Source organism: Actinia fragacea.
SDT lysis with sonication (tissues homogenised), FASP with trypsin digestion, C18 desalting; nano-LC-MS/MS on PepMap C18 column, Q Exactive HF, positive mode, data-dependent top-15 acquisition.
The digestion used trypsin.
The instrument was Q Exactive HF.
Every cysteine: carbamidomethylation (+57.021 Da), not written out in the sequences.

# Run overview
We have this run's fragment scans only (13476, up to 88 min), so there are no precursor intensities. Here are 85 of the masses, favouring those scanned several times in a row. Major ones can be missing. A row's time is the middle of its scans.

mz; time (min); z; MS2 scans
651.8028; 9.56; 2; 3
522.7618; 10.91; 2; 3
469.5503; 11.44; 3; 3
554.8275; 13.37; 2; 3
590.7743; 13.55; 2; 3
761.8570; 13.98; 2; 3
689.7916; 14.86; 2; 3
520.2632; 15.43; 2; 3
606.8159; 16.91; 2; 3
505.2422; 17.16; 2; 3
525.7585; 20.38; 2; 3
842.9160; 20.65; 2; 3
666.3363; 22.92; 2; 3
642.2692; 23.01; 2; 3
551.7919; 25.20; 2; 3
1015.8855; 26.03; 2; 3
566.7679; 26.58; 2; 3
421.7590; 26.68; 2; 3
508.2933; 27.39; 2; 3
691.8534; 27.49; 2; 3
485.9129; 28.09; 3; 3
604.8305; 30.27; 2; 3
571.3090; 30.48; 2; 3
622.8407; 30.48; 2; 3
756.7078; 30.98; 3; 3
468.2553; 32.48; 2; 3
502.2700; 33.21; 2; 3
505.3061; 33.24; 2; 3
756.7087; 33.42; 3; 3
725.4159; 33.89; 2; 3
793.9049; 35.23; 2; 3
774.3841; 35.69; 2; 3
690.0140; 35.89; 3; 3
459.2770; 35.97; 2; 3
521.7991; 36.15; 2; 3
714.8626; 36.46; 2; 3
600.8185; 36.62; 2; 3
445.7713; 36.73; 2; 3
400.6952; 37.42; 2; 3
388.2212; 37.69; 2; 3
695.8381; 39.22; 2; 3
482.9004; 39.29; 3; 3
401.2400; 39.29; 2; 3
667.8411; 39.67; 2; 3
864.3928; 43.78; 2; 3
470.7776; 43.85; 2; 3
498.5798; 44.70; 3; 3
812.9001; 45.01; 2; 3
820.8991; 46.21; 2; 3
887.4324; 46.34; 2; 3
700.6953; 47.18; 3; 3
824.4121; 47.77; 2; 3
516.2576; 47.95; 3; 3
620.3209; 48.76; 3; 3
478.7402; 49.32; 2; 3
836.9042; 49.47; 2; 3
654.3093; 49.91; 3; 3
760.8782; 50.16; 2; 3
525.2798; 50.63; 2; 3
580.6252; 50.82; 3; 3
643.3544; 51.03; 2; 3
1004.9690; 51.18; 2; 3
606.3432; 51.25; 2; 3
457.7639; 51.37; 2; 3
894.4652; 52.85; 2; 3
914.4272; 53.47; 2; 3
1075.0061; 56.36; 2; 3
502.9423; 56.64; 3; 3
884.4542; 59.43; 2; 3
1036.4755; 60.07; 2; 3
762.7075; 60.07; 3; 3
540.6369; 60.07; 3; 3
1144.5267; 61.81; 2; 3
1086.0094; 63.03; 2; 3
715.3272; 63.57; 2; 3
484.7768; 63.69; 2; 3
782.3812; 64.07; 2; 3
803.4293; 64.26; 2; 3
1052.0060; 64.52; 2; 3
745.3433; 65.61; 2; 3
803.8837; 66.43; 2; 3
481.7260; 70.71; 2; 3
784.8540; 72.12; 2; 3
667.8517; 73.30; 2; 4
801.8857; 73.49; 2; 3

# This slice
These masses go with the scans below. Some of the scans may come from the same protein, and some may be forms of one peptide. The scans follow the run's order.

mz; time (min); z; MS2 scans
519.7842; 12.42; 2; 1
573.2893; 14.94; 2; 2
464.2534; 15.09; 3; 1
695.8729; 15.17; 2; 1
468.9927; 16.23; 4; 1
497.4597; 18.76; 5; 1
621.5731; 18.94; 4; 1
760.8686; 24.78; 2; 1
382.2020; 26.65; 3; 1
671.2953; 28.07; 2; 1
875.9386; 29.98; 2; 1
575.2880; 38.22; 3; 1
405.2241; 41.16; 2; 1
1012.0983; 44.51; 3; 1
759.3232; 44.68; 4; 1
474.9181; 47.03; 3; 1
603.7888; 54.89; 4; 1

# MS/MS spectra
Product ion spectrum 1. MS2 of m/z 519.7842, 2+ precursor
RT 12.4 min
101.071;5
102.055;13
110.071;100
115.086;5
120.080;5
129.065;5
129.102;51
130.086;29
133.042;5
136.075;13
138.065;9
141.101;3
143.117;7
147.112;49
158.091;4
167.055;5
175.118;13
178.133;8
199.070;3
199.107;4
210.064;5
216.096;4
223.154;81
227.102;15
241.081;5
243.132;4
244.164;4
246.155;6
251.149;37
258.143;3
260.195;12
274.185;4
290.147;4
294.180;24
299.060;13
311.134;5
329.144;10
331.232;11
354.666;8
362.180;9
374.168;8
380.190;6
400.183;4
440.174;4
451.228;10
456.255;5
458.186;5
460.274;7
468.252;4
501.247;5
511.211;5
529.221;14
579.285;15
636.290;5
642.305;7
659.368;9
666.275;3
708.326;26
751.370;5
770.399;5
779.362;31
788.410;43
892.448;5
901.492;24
Best match: HIEAQEAIK, confident
From: PDZ and LIM domain protein 5-like isoform X2 (LOC116308055, A0A6P8J3P7, Actinia tenebrosa)
Fragment matches: 110.071 [imm. H], 223.154 [a(2)], 129.102 [y(1)-H2O], 147.112 [y(1)], 788.410 [y(7)], 251.149 [b(2)], 779.362 [b(7)], 130.086 [y(1)-NH3], 708.326 [b(6)], 901.492 [y(8)], 579.285 [b(5)], 102.055 [imm. E], 260.195 [y(2)], 331.232 [y(3)], 329.144 [int EAQ], 451.228 [b(4)], 659.368 [y(6)], 362.180 [b(3)-H2O], 354.666 [b(6)++], 460.274 [y(4)], 380.190 [b(3)], 458.186 [int EAQE], 770.399 [y(7)-H2O], 892.448 [b(8)], 101.071 [imm. Q], 311.134 [int EAQ-H2O], 751.370 [a(7)], 290.147 [b(5)++], 400.183 [int AQEA], 243.132 [int IE]

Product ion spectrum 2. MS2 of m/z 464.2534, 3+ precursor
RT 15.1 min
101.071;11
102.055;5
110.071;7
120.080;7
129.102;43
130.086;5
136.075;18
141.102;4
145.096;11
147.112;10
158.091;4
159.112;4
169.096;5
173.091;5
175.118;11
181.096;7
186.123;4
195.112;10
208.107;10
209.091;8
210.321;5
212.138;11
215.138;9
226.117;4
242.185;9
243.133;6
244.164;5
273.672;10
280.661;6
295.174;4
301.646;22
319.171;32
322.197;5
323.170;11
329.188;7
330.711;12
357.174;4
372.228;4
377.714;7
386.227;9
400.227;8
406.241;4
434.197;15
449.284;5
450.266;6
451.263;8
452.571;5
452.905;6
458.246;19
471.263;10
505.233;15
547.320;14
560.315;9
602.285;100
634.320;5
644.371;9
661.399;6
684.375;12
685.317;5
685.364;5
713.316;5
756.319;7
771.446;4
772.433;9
Best match: QPIKPPQPADGSR, confident
From: PDZ and LIM domain protein 5-like isoform X2 (LOC116308055, A0A6P8J3P7, Actinia tenebrosa)
Fragment matches: 602.285 [y(6)], 319.171 [y(3)], 301.646 [y(6)++], 458.246 [precursor-H2O+++], 434.197 [y(4)], 505.233 [y(5)], 547.320 [b(5)-NH3], 323.170 [int PPQ], 101.071 [a(1)], 175.118 [y(1)], 208.107 [b(2)-H2O], 273.672 [b(5)-H2O++], 195.112 [int PP], 386.227 [b(7)-H2O++], 644.371 [b(6)-NH3], 242.185 [int IK], 772.433 [b(7)-NH3], 209.091 [b(2)-NH3], 451.263 [int KPPQ], 450.266 [b(4)-NH3], 661.399 [b(6)], 713.316 [y(7)-NH3], 322.197 [b(6)-H2O++], 169.096 [int PA], 449.284 [b(4)-H2O], 141.102 [int PA-CO], 771.446 [b(7)-H2O], 226.117 [b(2)], 158.091 [y(1)-NH3]

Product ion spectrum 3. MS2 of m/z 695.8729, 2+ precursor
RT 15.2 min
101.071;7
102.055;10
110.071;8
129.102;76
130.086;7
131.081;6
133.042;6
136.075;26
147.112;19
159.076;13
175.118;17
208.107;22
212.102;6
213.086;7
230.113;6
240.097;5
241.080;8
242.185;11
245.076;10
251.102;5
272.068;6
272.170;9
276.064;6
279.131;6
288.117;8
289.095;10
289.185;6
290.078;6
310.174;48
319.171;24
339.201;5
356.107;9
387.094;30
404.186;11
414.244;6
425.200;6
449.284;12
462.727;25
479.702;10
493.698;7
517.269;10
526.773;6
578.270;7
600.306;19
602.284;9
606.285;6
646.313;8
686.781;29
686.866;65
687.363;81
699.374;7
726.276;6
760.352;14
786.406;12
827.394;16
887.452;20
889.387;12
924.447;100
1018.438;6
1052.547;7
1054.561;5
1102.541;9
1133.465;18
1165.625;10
The same neutral mass as scan 2, at another charge and at about the same time. Recurring here: scan 2's y(1), y(3) and y(6).
Best match: QPIKPPQPADGSR, confident
From: PDZ and LIM domain protein 5-like isoform X2 (LOC116308055, A0A6P8J3P7, Actinia tenebrosa)
Fragment matches: 924.447 [y(9)], 687.363 [precursor-NH3++], 686.866 [precursor-H2O++], 462.727 [y(9)++], 319.171 [y(3)], 208.107 [b(2)-H2O], 600.306 [b(12)-NH3++], 175.118 [y(1)], 827.394 [y(8)], 449.284 [b(4)-H2O], 242.185 [int IK], 1165.625 [y(11)], 602.284 [y(6)], 101.071 [a(1)], 1052.547 [y(10)], 526.773 [y(10)++], 606.285 [int PPQPAD], 339.201 [b(3)], 1054.561 [b(10)-H2O]

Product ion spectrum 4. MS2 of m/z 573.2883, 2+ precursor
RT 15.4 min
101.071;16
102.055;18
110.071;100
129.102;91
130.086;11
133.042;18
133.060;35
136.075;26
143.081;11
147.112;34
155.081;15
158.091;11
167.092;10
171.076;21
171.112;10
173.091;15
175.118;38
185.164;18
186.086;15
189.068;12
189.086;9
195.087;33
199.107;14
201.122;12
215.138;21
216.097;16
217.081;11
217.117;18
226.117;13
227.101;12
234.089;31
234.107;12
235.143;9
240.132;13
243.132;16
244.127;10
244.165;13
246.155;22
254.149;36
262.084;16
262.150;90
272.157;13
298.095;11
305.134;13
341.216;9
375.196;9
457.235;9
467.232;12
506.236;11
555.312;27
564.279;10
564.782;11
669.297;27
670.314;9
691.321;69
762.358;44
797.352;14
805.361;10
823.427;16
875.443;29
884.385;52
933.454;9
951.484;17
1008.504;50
Best match: HGQTFVVDSR, confident
From: Hephaestin-like protein isoform X1 (LOC116308768, A0A6P8J5W3, Actinia tenebrosa)
Fragment matches: 110.071 [imm. H], 262.150 [y(2)], 1008.504 [y(9)], 175.118 [y(1)], 195.087 [b(2)], 951.484 [y(8)], 101.071 [imm. Q], 823.427 [y(7)], 305.134 [b(3)-H2O], 158.091 [y(1)-NH3], 564.782 [precursor-H2O++ isotope], 167.092 [a(2)], 564.279 [precursor-H2O++]

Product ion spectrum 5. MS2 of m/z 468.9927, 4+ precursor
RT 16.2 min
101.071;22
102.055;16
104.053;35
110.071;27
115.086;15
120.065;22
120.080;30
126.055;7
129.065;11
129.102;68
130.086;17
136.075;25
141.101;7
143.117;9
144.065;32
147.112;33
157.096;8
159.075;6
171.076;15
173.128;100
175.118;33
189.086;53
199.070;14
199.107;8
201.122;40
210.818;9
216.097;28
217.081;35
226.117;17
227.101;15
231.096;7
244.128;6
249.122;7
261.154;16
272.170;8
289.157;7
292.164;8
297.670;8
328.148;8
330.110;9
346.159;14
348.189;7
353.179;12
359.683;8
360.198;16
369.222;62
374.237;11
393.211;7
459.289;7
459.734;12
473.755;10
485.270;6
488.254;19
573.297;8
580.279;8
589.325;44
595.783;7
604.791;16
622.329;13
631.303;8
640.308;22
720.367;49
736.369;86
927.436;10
Best match: APSVHNPSHPPSAPQPPR, probable
From: PDZ and LIM domain protein 5-like isoform X2 (LOC116308055, A0A6P8J3P7, Actinia tenebrosa)
Fragment matches: 369.222 [y(3)], 175.118 [y(1)], 110.071 [imm. H], 101.071 [imm. Q], 640.308 [b(13)++], 604.791 [b(12)++], 473.755 [y(9)++], 927.436 [b(9)], 272.170 [y(2)], 297.670 [y(5)++], 631.303 [b(13)-H2O++], 289.157 [y(5)-NH3++], 141.101 [a(2)], 595.783 [b(12)-H2O++]

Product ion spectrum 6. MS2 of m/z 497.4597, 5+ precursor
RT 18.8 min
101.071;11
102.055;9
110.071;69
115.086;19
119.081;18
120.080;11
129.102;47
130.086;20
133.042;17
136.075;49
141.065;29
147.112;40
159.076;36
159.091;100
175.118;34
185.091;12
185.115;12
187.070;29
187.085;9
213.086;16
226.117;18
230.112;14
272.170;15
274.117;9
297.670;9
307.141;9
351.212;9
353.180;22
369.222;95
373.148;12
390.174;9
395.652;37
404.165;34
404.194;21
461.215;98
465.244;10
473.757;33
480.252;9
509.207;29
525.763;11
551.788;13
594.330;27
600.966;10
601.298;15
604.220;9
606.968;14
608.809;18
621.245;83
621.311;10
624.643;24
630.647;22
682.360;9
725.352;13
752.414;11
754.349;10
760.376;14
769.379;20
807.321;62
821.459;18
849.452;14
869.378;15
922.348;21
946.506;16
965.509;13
Against scan 5, the neutral mass is about 610.32 Da heavier. Shared peaks include that scan's y(1), y(2), y(3), y(5)++ and y(9)++.
Best match: TQRPQAPSVHNPSHPPSAPQPPR, confident
From: PDZ and LIM domain protein 5-like isoform X2 (LOC116308055, A0A6P8J3P7, Actinia tenebrosa)
Fragment matches: 369.222 [y(3)], 110.071 [imm. H], 175.118 [y(1)], 473.757 [y(9)++], 594.330 [y(5)], 630.647 [b(18)+++], 353.180 [int PPSA], 769.379 [b(14)++], 608.809 [b(11)++], 213.086 [b(2)-NH3], 946.506 [y(9)], 272.170 [y(2)], 230.112 [b(2)], 606.968 [b(17)+++], 760.376 [b(14)-H2O++], 849.452 [y(8)], 965.509 [b(9)], 551.788 [b(10)++], 185.115 [y(3)++], 101.071 [imm. Q], 465.244 [y(9)-NH3++], 480.252 [y(4)-NH3], 297.670 [y(5)++], 351.212 [y(3)-H2O], 682.360 [b(6)]

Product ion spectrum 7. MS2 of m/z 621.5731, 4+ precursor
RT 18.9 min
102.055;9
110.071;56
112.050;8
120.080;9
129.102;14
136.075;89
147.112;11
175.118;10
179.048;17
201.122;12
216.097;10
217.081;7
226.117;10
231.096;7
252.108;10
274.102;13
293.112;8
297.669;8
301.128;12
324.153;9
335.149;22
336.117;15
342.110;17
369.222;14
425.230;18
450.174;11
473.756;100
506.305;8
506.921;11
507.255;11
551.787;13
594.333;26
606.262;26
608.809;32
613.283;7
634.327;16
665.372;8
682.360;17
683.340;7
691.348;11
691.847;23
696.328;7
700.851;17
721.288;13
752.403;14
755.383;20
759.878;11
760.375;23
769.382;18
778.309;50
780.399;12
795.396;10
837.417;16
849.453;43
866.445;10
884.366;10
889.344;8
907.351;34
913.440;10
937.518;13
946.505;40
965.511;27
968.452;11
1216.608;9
The same neutral mass as scan 6, in a different charge state and at about the same time. The peaks in common include that scan's b(14)++, y(1), y(3), y(5), y(5)++, y(8), y(9) and y(9)++.
Best match: TQRPQAPSVHNPSHPPSAPQPPR, confident
From: PDZ and LIM domain protein 5-like isoform X2 (LOC116308055, A0A6P8J3P7, Actinia tenebrosa)
Fragment matches: 473.756 [y(9)++], 110.071 [imm. H], 849.453 [y(8)], 946.505 [y(9)], 608.809 [b(11)++], 965.511 [b(9)], 594.333 [y(5)], 760.375 [b(14)-H2O++], 691.847 [b(13)-H2O++], 769.382 [b(14)++], 425.230 [y(8)++], 700.851 [b(13)++], 682.360 [b(6)], 634.327 [y(12)++], 369.222 [y(3)], 752.403 [y(7)], 551.787 [b(10)++], 937.518 [a(9)], 507.255 [y(14)+++ isotope], 506.921 [y(14)+++], 691.348 [y(13)++], 759.878 [y(14)++], 175.118 [y(1)], 252.108 [int HN], 226.117 [int PQ], 866.445 [b(8)], 1216.608 [b(11)], 297.669 [y(5)++], 665.372 [y(6)]

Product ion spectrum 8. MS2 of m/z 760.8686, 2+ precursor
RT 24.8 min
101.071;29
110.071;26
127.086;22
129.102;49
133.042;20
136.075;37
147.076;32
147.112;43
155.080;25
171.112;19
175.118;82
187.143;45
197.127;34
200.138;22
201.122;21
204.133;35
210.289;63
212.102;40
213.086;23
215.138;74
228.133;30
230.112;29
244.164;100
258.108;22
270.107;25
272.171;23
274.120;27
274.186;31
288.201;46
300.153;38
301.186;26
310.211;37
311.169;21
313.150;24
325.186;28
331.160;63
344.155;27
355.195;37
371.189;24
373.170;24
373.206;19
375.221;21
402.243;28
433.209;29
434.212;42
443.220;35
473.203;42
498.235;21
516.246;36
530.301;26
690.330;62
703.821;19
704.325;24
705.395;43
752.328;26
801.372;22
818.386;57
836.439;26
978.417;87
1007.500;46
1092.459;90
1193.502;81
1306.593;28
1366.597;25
Best match: LTLTNCQCQQVR, confident
From: Uncharacterized protein LOC116299189 (LOC116299189, A0A6P8ICU6, Actinia tenebrosa)
Fragment matches: 1092.459 [y(8)], 978.417 [y(7)], 175.118 [y(1)], 1193.502 [y(9)], 215.138 [b(2)], 690.330 [y(5)], 818.386 [y(6)], 187.143 [a(2)], 310.211 [b(3)-H2O], 197.127 [b(2)-H2O], 274.186 [y(2)], 101.071 [imm. Q], 402.243 [y(3)], 1306.593 [y(10)], 530.301 [y(4)], 704.325 [y(11)++], 801.372 [y(6)-NH3], 133.042 [imm. C(cam)]

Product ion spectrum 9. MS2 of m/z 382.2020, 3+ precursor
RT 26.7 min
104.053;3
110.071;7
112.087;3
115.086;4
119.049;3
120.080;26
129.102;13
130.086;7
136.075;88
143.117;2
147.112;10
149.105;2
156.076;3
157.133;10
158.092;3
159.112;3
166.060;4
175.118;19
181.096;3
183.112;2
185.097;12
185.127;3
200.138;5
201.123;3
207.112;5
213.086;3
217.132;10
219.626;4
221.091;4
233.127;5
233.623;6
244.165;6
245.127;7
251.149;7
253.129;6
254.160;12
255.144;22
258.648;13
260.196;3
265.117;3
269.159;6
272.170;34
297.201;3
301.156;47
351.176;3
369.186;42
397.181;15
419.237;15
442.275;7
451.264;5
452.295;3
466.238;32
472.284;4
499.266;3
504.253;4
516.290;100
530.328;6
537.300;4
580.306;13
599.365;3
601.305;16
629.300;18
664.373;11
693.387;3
Best match: PRDPYPFPR, confident
From: Uncharacterized protein C1orf194 homolog (LOC116305434, A0A6P8IZ17, Actinia tenebrosa)
Fragment matches: 516.290 [y(4)], 136.075 [imm. Y], 369.186 [b(3)], 272.170 [y(2)], 466.238 [b(4)], 120.080 [imm. F], 255.144 [y(2)-NH3], 175.118 [y(1)], 629.300 [b(5)], 601.305 [a(5)], 419.237 [y(3)], 258.648 [y(4)++], 185.097 [b(3)++], 254.160 [b(2)], 217.132 [int PF-CO], 245.127 [int PF], 233.623 [b(4)++], 351.176 [b(3)-H2O], 112.087 [imm. R-NH3], 158.092 [y(1)-NH3], 499.266 [y(4)-NH3], 213.086 [int DP]

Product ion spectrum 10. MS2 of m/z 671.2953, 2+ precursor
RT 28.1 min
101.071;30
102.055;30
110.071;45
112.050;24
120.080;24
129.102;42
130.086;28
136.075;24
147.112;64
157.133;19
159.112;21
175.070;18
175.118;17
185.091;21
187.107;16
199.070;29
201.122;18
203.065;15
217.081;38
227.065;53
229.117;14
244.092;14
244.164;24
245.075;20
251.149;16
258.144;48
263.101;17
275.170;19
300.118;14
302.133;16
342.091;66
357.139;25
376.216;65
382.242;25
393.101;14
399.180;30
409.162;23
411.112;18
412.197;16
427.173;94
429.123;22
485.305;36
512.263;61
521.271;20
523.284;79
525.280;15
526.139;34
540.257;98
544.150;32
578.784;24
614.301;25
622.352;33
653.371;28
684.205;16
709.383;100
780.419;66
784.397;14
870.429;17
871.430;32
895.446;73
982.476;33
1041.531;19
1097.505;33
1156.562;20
Best match: EDDSDASVFTQK, confident
From: Hephaestin-like protein isoform X1 (LOC116308768, A0A6P8J5W3, Actinia tenebrosa)
Fragment matches: 709.383 [y(6)], 523.284 [y(4)], 895.446 [y(8)], 780.419 [y(7)], 342.091 [b(3)-H2O], 376.216 [y(3)], 147.112 [y(1)], 227.065 [b(2)-H2O], 258.144 [y(2)-NH3], 129.102 [y(1)-H2O], 217.081 [a(2)], 1097.505 [y(10)], 982.476 [y(9)], 622.352 [y(5)], 544.150 [b(5)-H2O], 102.055 [a(1)], 101.071 [imm. Q], 130.086 [y(1)-NH3], 120.080 [imm. F], 429.123 [b(4)-H2O], 159.112 [int SV-CO], 245.075 [b(2)], 275.170 [y(2)], 175.070 [int DS-CO], 187.107 [int SV], 203.065 [int DS]

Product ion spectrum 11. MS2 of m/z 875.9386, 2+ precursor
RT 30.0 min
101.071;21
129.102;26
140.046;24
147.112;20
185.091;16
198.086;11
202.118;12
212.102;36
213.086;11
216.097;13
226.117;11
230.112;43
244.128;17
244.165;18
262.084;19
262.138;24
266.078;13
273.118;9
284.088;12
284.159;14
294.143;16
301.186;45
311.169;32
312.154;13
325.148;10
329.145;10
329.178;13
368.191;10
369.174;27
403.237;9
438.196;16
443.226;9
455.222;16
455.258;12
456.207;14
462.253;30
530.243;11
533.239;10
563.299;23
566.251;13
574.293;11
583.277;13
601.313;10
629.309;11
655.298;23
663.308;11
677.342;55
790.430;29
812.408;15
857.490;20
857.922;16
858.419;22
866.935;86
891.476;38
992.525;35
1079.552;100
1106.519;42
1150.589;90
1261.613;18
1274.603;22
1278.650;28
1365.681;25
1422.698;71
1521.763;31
Best match: QTVGSQASTTINTSIDK, probable
From: MORN repeat-containing protein 1-like (LOC116291377, A0A6P8HF79, Actinia tenebrosa)
Fragment matches: 1079.552 [y(10)], 1150.589 [y(11)], 866.935 [precursor-H2O++], 1422.698 [y(14)], 677.342 [y(6)], 301.186 [a(3)], 230.112 [b(2)], 891.476 [y(8)], 212.102 [b(2)-H2O], 992.525 [y(9)], 311.169 [b(3)-H2O], 1521.763 [y(15)], 462.253 [y(4)], 790.430 [y(7)], 1278.650 [y(12)], 369.174 [b(4)-NH3], 129.102 [y(1)-H2O], 1365.681 [y(13)], 262.138 [y(2)], 655.298 [b(7)-NH3], 563.299 [y(5)], 101.071 [a(1)], 147.112 [y(1)], 1261.613 [y(12)-NH3], 244.128 [y(2)-H2O], 455.222 [b(5)-H2O], 456.207 [b(5)-NH3], 216.097 [int SQ], 312.154 [b(3)-NH3], 583.277 [b(6)-H2O], 329.178 [b(3)], 202.118 [a(2)], 198.086 [int SQ-H2O], 213.086 [b(2)-NH3], 368.191 [b(4)-H2O], 273.118 [int GSQ]

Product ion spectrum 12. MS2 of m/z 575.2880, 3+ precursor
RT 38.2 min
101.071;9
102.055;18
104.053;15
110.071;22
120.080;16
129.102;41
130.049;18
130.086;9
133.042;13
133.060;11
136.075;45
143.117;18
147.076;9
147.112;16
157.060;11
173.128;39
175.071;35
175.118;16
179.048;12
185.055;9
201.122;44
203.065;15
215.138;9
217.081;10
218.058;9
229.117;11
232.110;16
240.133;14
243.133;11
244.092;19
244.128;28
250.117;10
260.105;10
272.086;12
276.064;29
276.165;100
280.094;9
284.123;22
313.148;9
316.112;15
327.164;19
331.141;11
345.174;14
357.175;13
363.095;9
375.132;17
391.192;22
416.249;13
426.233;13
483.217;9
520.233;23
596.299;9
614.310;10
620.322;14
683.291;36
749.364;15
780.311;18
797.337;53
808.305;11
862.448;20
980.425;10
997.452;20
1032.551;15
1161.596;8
Best match: EKDQILSINYEDTR, confident
From: PDZ and LIM domain protein 5-like isoform X2 (LOC116308055, A0A6P8J3P7, Actinia tenebrosa)
Fragment matches: 276.165 [y(2)], 797.337 [y(6)], 136.075 [imm. Y], 683.291 [y(5)], 520.233 [y(4)], 391.192 [y(3)], 997.452 [y(8)], 102.055 [a(1)], 780.311 [y(6)-NH3], 175.118 [y(1)], 345.174 [a(3)], 240.133 [b(2)-H2O], 357.175 [int DQI], 614.310 [b(5)], 980.425 [y(8)-NH3], 483.217 [b(4)-H2O], 101.071 [imm. Q], 596.299 [b(5)-H2O]

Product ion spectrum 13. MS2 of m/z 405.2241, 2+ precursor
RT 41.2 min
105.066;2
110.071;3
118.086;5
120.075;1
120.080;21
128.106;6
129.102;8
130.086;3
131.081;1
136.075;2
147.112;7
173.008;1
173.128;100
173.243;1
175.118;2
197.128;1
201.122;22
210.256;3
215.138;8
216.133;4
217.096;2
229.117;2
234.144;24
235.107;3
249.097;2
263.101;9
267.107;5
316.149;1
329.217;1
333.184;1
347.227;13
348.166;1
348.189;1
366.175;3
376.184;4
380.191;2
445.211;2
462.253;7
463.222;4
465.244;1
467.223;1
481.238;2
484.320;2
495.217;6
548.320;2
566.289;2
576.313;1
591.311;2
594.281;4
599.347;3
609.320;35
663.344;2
Best match: SIFDLSK, probable
From: Uncharacterized methyltransferase C25B8.09-like (LOC116307930, A0A6P8J3D6, Actinia tenebrosa)
Fragment matches: 173.128 [a(2)], 609.320 [y(5)], 234.144 [y(2)], 201.122 [b(2)], 120.080 [imm. F], 347.227 [y(3)], 263.101 [int FD], 129.102 [y(1)-H2O], 462.253 [y(4)], 147.112 [y(1)], 216.133 [y(2)-H2O], 376.184 [int IFD], 130.086 [y(1)-NH3], 235.107 [int FD-CO], 591.311 [y(5)-H2O], 445.211 [b(4)-H2O], 229.117 [int DL], 316.149 [int DLS], 348.189 [b(3)], 329.217 [y(3)-H2O]

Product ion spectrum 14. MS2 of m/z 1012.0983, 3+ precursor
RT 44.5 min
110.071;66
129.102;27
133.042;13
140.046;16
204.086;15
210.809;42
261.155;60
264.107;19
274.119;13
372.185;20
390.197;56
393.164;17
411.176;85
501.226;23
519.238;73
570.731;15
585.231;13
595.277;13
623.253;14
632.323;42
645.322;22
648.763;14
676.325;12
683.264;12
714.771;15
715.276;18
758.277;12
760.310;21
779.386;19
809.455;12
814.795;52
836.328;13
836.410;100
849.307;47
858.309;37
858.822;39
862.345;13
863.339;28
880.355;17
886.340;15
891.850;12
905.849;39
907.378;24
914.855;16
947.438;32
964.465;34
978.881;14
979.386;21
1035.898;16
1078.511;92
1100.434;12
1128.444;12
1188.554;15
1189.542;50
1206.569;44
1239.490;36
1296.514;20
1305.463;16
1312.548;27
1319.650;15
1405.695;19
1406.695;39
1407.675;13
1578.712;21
Best match: SWHPDHFTCAGCGDSLQNQGFIEEGGK, confident
From: PDZ and LIM domain protein 5-like isoform X2 (LOC116308055, A0A6P8J3P7, Actinia tenebrosa)
Fragment matches: 836.410 [y(8)], 1078.511 [y(10)], 411.176 [b(3)], 519.238 [y(5)], 110.071 [imm. H], 261.155 [y(3)], 390.197 [y(4)], 814.795 [b(14)++], 1189.542 [y(11)-NH3], 849.307 [b(15)-H2O++], 1206.569 [y(11)], 632.323 [y(6)], 1406.695 [y(13)], 905.849 [b(16)-H2O++], 858.309 [b(15)++], 1239.490 [b(10)], 964.465 [y(9)], 947.438 [y(9)-NH3], 129.102 [y(1)-H2O], 1312.548 [y(24)++], 907.378 [b(7)], 501.226 [y(5)-H2O], 979.386 [b(17)++ isotope], 760.310 [b(6)], 1578.712 [y(15)], 1296.514 [b(11)], 372.185 [y(4)-H2O], 779.386 [y(7)], 393.164 [b(3)-H2O], 914.855 [b(16)++], 1035.898 [b(18)++], 1188.554 [y(11)-H2O], 1319.650 [y(12)], 623.253 [b(5)], 648.763 [b(11)++], 978.881 [b(17)++], 274.119 [b(2)], 595.277 [y(11)-NH3++], 133.042 [imm. C(cam)], 1128.444 [b(20)++]

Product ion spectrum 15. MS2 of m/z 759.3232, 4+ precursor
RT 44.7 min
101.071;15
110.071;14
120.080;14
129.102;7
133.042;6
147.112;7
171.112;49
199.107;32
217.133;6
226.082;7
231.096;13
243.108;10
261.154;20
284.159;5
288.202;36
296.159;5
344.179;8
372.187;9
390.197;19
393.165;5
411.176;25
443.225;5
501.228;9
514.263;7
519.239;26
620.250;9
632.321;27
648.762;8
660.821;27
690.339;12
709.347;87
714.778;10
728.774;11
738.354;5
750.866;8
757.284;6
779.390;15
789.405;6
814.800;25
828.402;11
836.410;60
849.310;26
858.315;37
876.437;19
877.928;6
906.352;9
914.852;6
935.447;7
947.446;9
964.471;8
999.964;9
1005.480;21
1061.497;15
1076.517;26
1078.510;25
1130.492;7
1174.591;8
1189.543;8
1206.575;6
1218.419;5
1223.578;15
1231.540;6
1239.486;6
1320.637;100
The same neutral mass as scan 14, in a different charge state and at about the same time. Recurring here: that scan's y(4), y(5), y(6), y(7), y(8), y(9), y(10) and y(11).
Best match: SWHPDHFTCAGCGDSLQNQGFIEEGGK, confident
From: PDZ and LIM domain protein 5-like isoform X2 (LOC116308055, A0A6P8J3P7, Actinia tenebrosa)
Fragment matches: 836.410 [y(8)], 858.315 [b(15)++], 632.321 [y(6)], 519.239 [y(5)], 849.310 [b(15)-H2O++], 411.176 [b(3)], 1078.510 [y(10)], 814.800 [b(14)++], 261.154 [y(3)], 390.197 [y(4)], 101.071 [imm. Q], 779.390 [y(7)], 120.080 [imm. F], 110.071 [imm. H], 728.774 [b(12)++], 243.108 [int QN], 501.228 [y(5)-H2O], 620.250 [b(10)++], 947.446 [y(9)-NH3], 372.187 [y(4)-H2O], 1189.543 [y(11)-NH3], 648.762 [b(11)++], 964.471 [y(9)], 147.112 [y(1)], 129.102 [y(1)-H2O], 133.042 [imm. C(cam)], 1206.575 [y(11)], 914.852 [b(16)++], 1239.486 [b(10)], 757.284 [b(13)++], 393.165 [b(3)-H2O], 443.225 [int SLQN]

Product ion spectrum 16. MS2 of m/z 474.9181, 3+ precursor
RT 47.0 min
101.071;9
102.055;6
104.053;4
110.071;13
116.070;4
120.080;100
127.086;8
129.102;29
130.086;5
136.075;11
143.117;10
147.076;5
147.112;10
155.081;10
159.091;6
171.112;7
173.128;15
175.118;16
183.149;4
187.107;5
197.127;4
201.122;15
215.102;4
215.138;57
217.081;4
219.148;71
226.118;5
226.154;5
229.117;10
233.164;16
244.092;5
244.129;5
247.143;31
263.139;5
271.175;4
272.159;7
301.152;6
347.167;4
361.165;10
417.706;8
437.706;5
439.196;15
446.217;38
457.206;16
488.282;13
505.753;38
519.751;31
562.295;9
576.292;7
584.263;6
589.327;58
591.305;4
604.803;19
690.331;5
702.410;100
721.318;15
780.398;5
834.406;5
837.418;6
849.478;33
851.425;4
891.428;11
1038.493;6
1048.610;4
Best match: KDQPDHLGFLGPV, confident
From: Hephaestin-like protein isoform X1 (LOC116308768, A0A6P8J5W3, Actinia tenebrosa)
Fragment matches: 120.080 [imm. F], 702.410 [y(7)], 589.327 [y(6)], 215.138 [y(2)], 446.217 [b(8)++], 519.751 [b(9)++], 604.803 [b(11)++], 721.318 [b(6)], 110.071 [imm. H], 891.428 [b(8)], 143.117 [int LG-CO], 361.165 [b(6)++], 155.081 [int GP], 101.071 [imm. Q], 417.706 [b(7)++], 127.086 [int GP-CO], 272.159 [y(3)], 576.292 [b(10)++], 171.112 [int LG], 1038.493 [b(9)], 584.263 [b(5)], 226.118 [b(2)-H2O], 244.092 [int DQ], 437.706 [b(8)-NH3++], 244.129 [b(2)], 834.406 [b(7)], 197.127 [y(2)-H2O]

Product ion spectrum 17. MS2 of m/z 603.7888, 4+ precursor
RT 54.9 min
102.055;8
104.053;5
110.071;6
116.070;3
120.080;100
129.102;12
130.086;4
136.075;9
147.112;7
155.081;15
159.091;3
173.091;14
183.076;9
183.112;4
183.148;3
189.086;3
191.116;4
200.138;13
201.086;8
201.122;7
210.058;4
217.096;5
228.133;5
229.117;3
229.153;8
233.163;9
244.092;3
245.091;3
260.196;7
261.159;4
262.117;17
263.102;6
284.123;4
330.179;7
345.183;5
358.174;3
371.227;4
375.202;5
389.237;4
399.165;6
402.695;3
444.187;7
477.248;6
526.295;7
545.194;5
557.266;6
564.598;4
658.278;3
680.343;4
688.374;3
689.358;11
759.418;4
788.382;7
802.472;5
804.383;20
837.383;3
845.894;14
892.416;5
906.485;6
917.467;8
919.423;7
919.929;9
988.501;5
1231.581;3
Best match: EAFNLFDTDKDQAIDYHELK, confident
From: Centrin-3-like (LOC116309022, A0A6P8J6J0, Actinia tenebrosa)
Fragment matches: 120.080 [imm. F], 804.383 [y(6)], 262.117 [int FN], 845.894 [y(14)++], 173.091 [a(2)], 200.138 [int NL-CO], 129.102 [y(1)-H2O], 689.358 [y(5)], 919.929 [y(15)++ isotope], 183.076 [b(2)-H2O], 136.075 [imm. Y], 233.163 [int LF-CO], 201.086 [b(2)], 917.467 [y(7)], 102.055 [a(1)], 788.382 [y(13)++], 260.196 [y(2)], 147.112 [y(1)], 526.295 [y(4)], 919.423 [y(15)++], 444.187 [b(4)-H2O], 201.122 [int ID-CO], 110.071 [imm. H], 263.102 [int FD], 557.266 [b(5)-H2O], 988.501 [y(8)], 375.202 [int FNL], 228.133 [int NL], 345.183 [y(5)++], 545.194 [int DYHE], 130.086 [y(1)-NH3], 371.227 [y(3)-H2O], 261.159 [int LF], 680.343 [y(11)++], 389.237 [y(3)], 1231.581 [y(10)], 229.117 [int ID], 402.695 [y(6)++], 244.092 [int DQ]

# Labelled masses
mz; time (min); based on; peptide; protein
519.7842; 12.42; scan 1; HIEAQEAIK; PDZ and LIM domain protein 5-like isoform X2 (A0A6P8J3P7)
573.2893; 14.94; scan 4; HGQTFVVDSR; Hephaestin-like protein isoform X1 (A0A6P8J5W3)
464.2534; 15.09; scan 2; QPIKPPQPADGSR; PDZ and LIM domain protein 5-like isoform X2 (A0A6P8J3P7)
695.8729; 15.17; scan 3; QPIKPPQPADGSR; PDZ and LIM domain protein 5-like isoform X2 (A0A6P8J3P7)
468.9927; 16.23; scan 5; APSVHNPSHPPSAPQPPR; PDZ and LIM domain protein 5-like isoform X2 (A0A6P8J3P7)
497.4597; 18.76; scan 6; TQRPQAPSVHNPSHPPSAPQPPR; PDZ and LIM domain protein 5-like isoform X2 (A0A6P8J3P7)
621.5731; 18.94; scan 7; TQRPQAPSVHNPSHPPSAPQPPR; PDZ and LIM domain protein 5-like isoform X2 (A0A6P8J3P7)
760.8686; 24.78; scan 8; LTLTNCQCQQVR; Uncharacterized protein LOC116299189 (A0A6P8ICU6)
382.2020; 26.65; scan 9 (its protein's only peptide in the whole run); PRDPYPFPR; Uncharacterized protein C1orf194 homolog (A0A6P8IZ17) (rests on one peptide)
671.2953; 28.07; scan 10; EDDSDASVFTQK; Hephaestin-like protein isoform X1 (A0A6P8J5W3)
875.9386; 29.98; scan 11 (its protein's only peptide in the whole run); QTVGSQASTTINTSIDK; MORN repeat-containing protein 1-like (A0A6P8HF79) (rests on one peptide)
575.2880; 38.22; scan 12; EKDQILSINYEDTR; PDZ and LIM domain protein 5-like isoform X2 (A0A6P8J3P7)
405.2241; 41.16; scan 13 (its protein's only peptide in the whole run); SIFDLSK; Uncharacterized methyltransferase C25B8.09-like (A0A6P8J3D6) (rests on one peptide)
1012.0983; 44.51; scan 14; SWHPDHFTCAGCGDSLQNQGFIEEGGK; PDZ and LIM domain protein 5-like isoform X2 (A0A6P8J3P7)
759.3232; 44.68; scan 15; SWHPDHFTCAGCGDSLQNQGFIEEGGK; PDZ and LIM domain protein 5-like isoform X2 (A0A6P8J3P7)
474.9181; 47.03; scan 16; KDQPDHLGFLGPV; Hephaestin-like protein isoform X1 (A0A6P8J5W3)
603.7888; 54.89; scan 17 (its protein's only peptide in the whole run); EAFNLFDTDKDQAIDYHELK; Centrin-3-like (A0A6P8J6J0) (rests on one peptide)

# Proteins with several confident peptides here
- Scans 1, 2, 3, 5, 6, 7, 12, 14 and 15: 6 peptides of PDZ and LIM domain protein 5-like isoform X2 (LOC116308055, A0A6P8J3P7, Actinia tenebrosa). These scans cover residues 50-63, 67-75, 360-382, 397-409 and 431-457 of its 586 residues.
- Scans 4, 10 and 16: 3 peptides of Hephaestin-like protein isoform X1 (LOC116308768, A0A6P8J5W3, Actinia tenebrosa). These scans cover residues 60-71, 318-327 and 455-467 of its 1123 residues.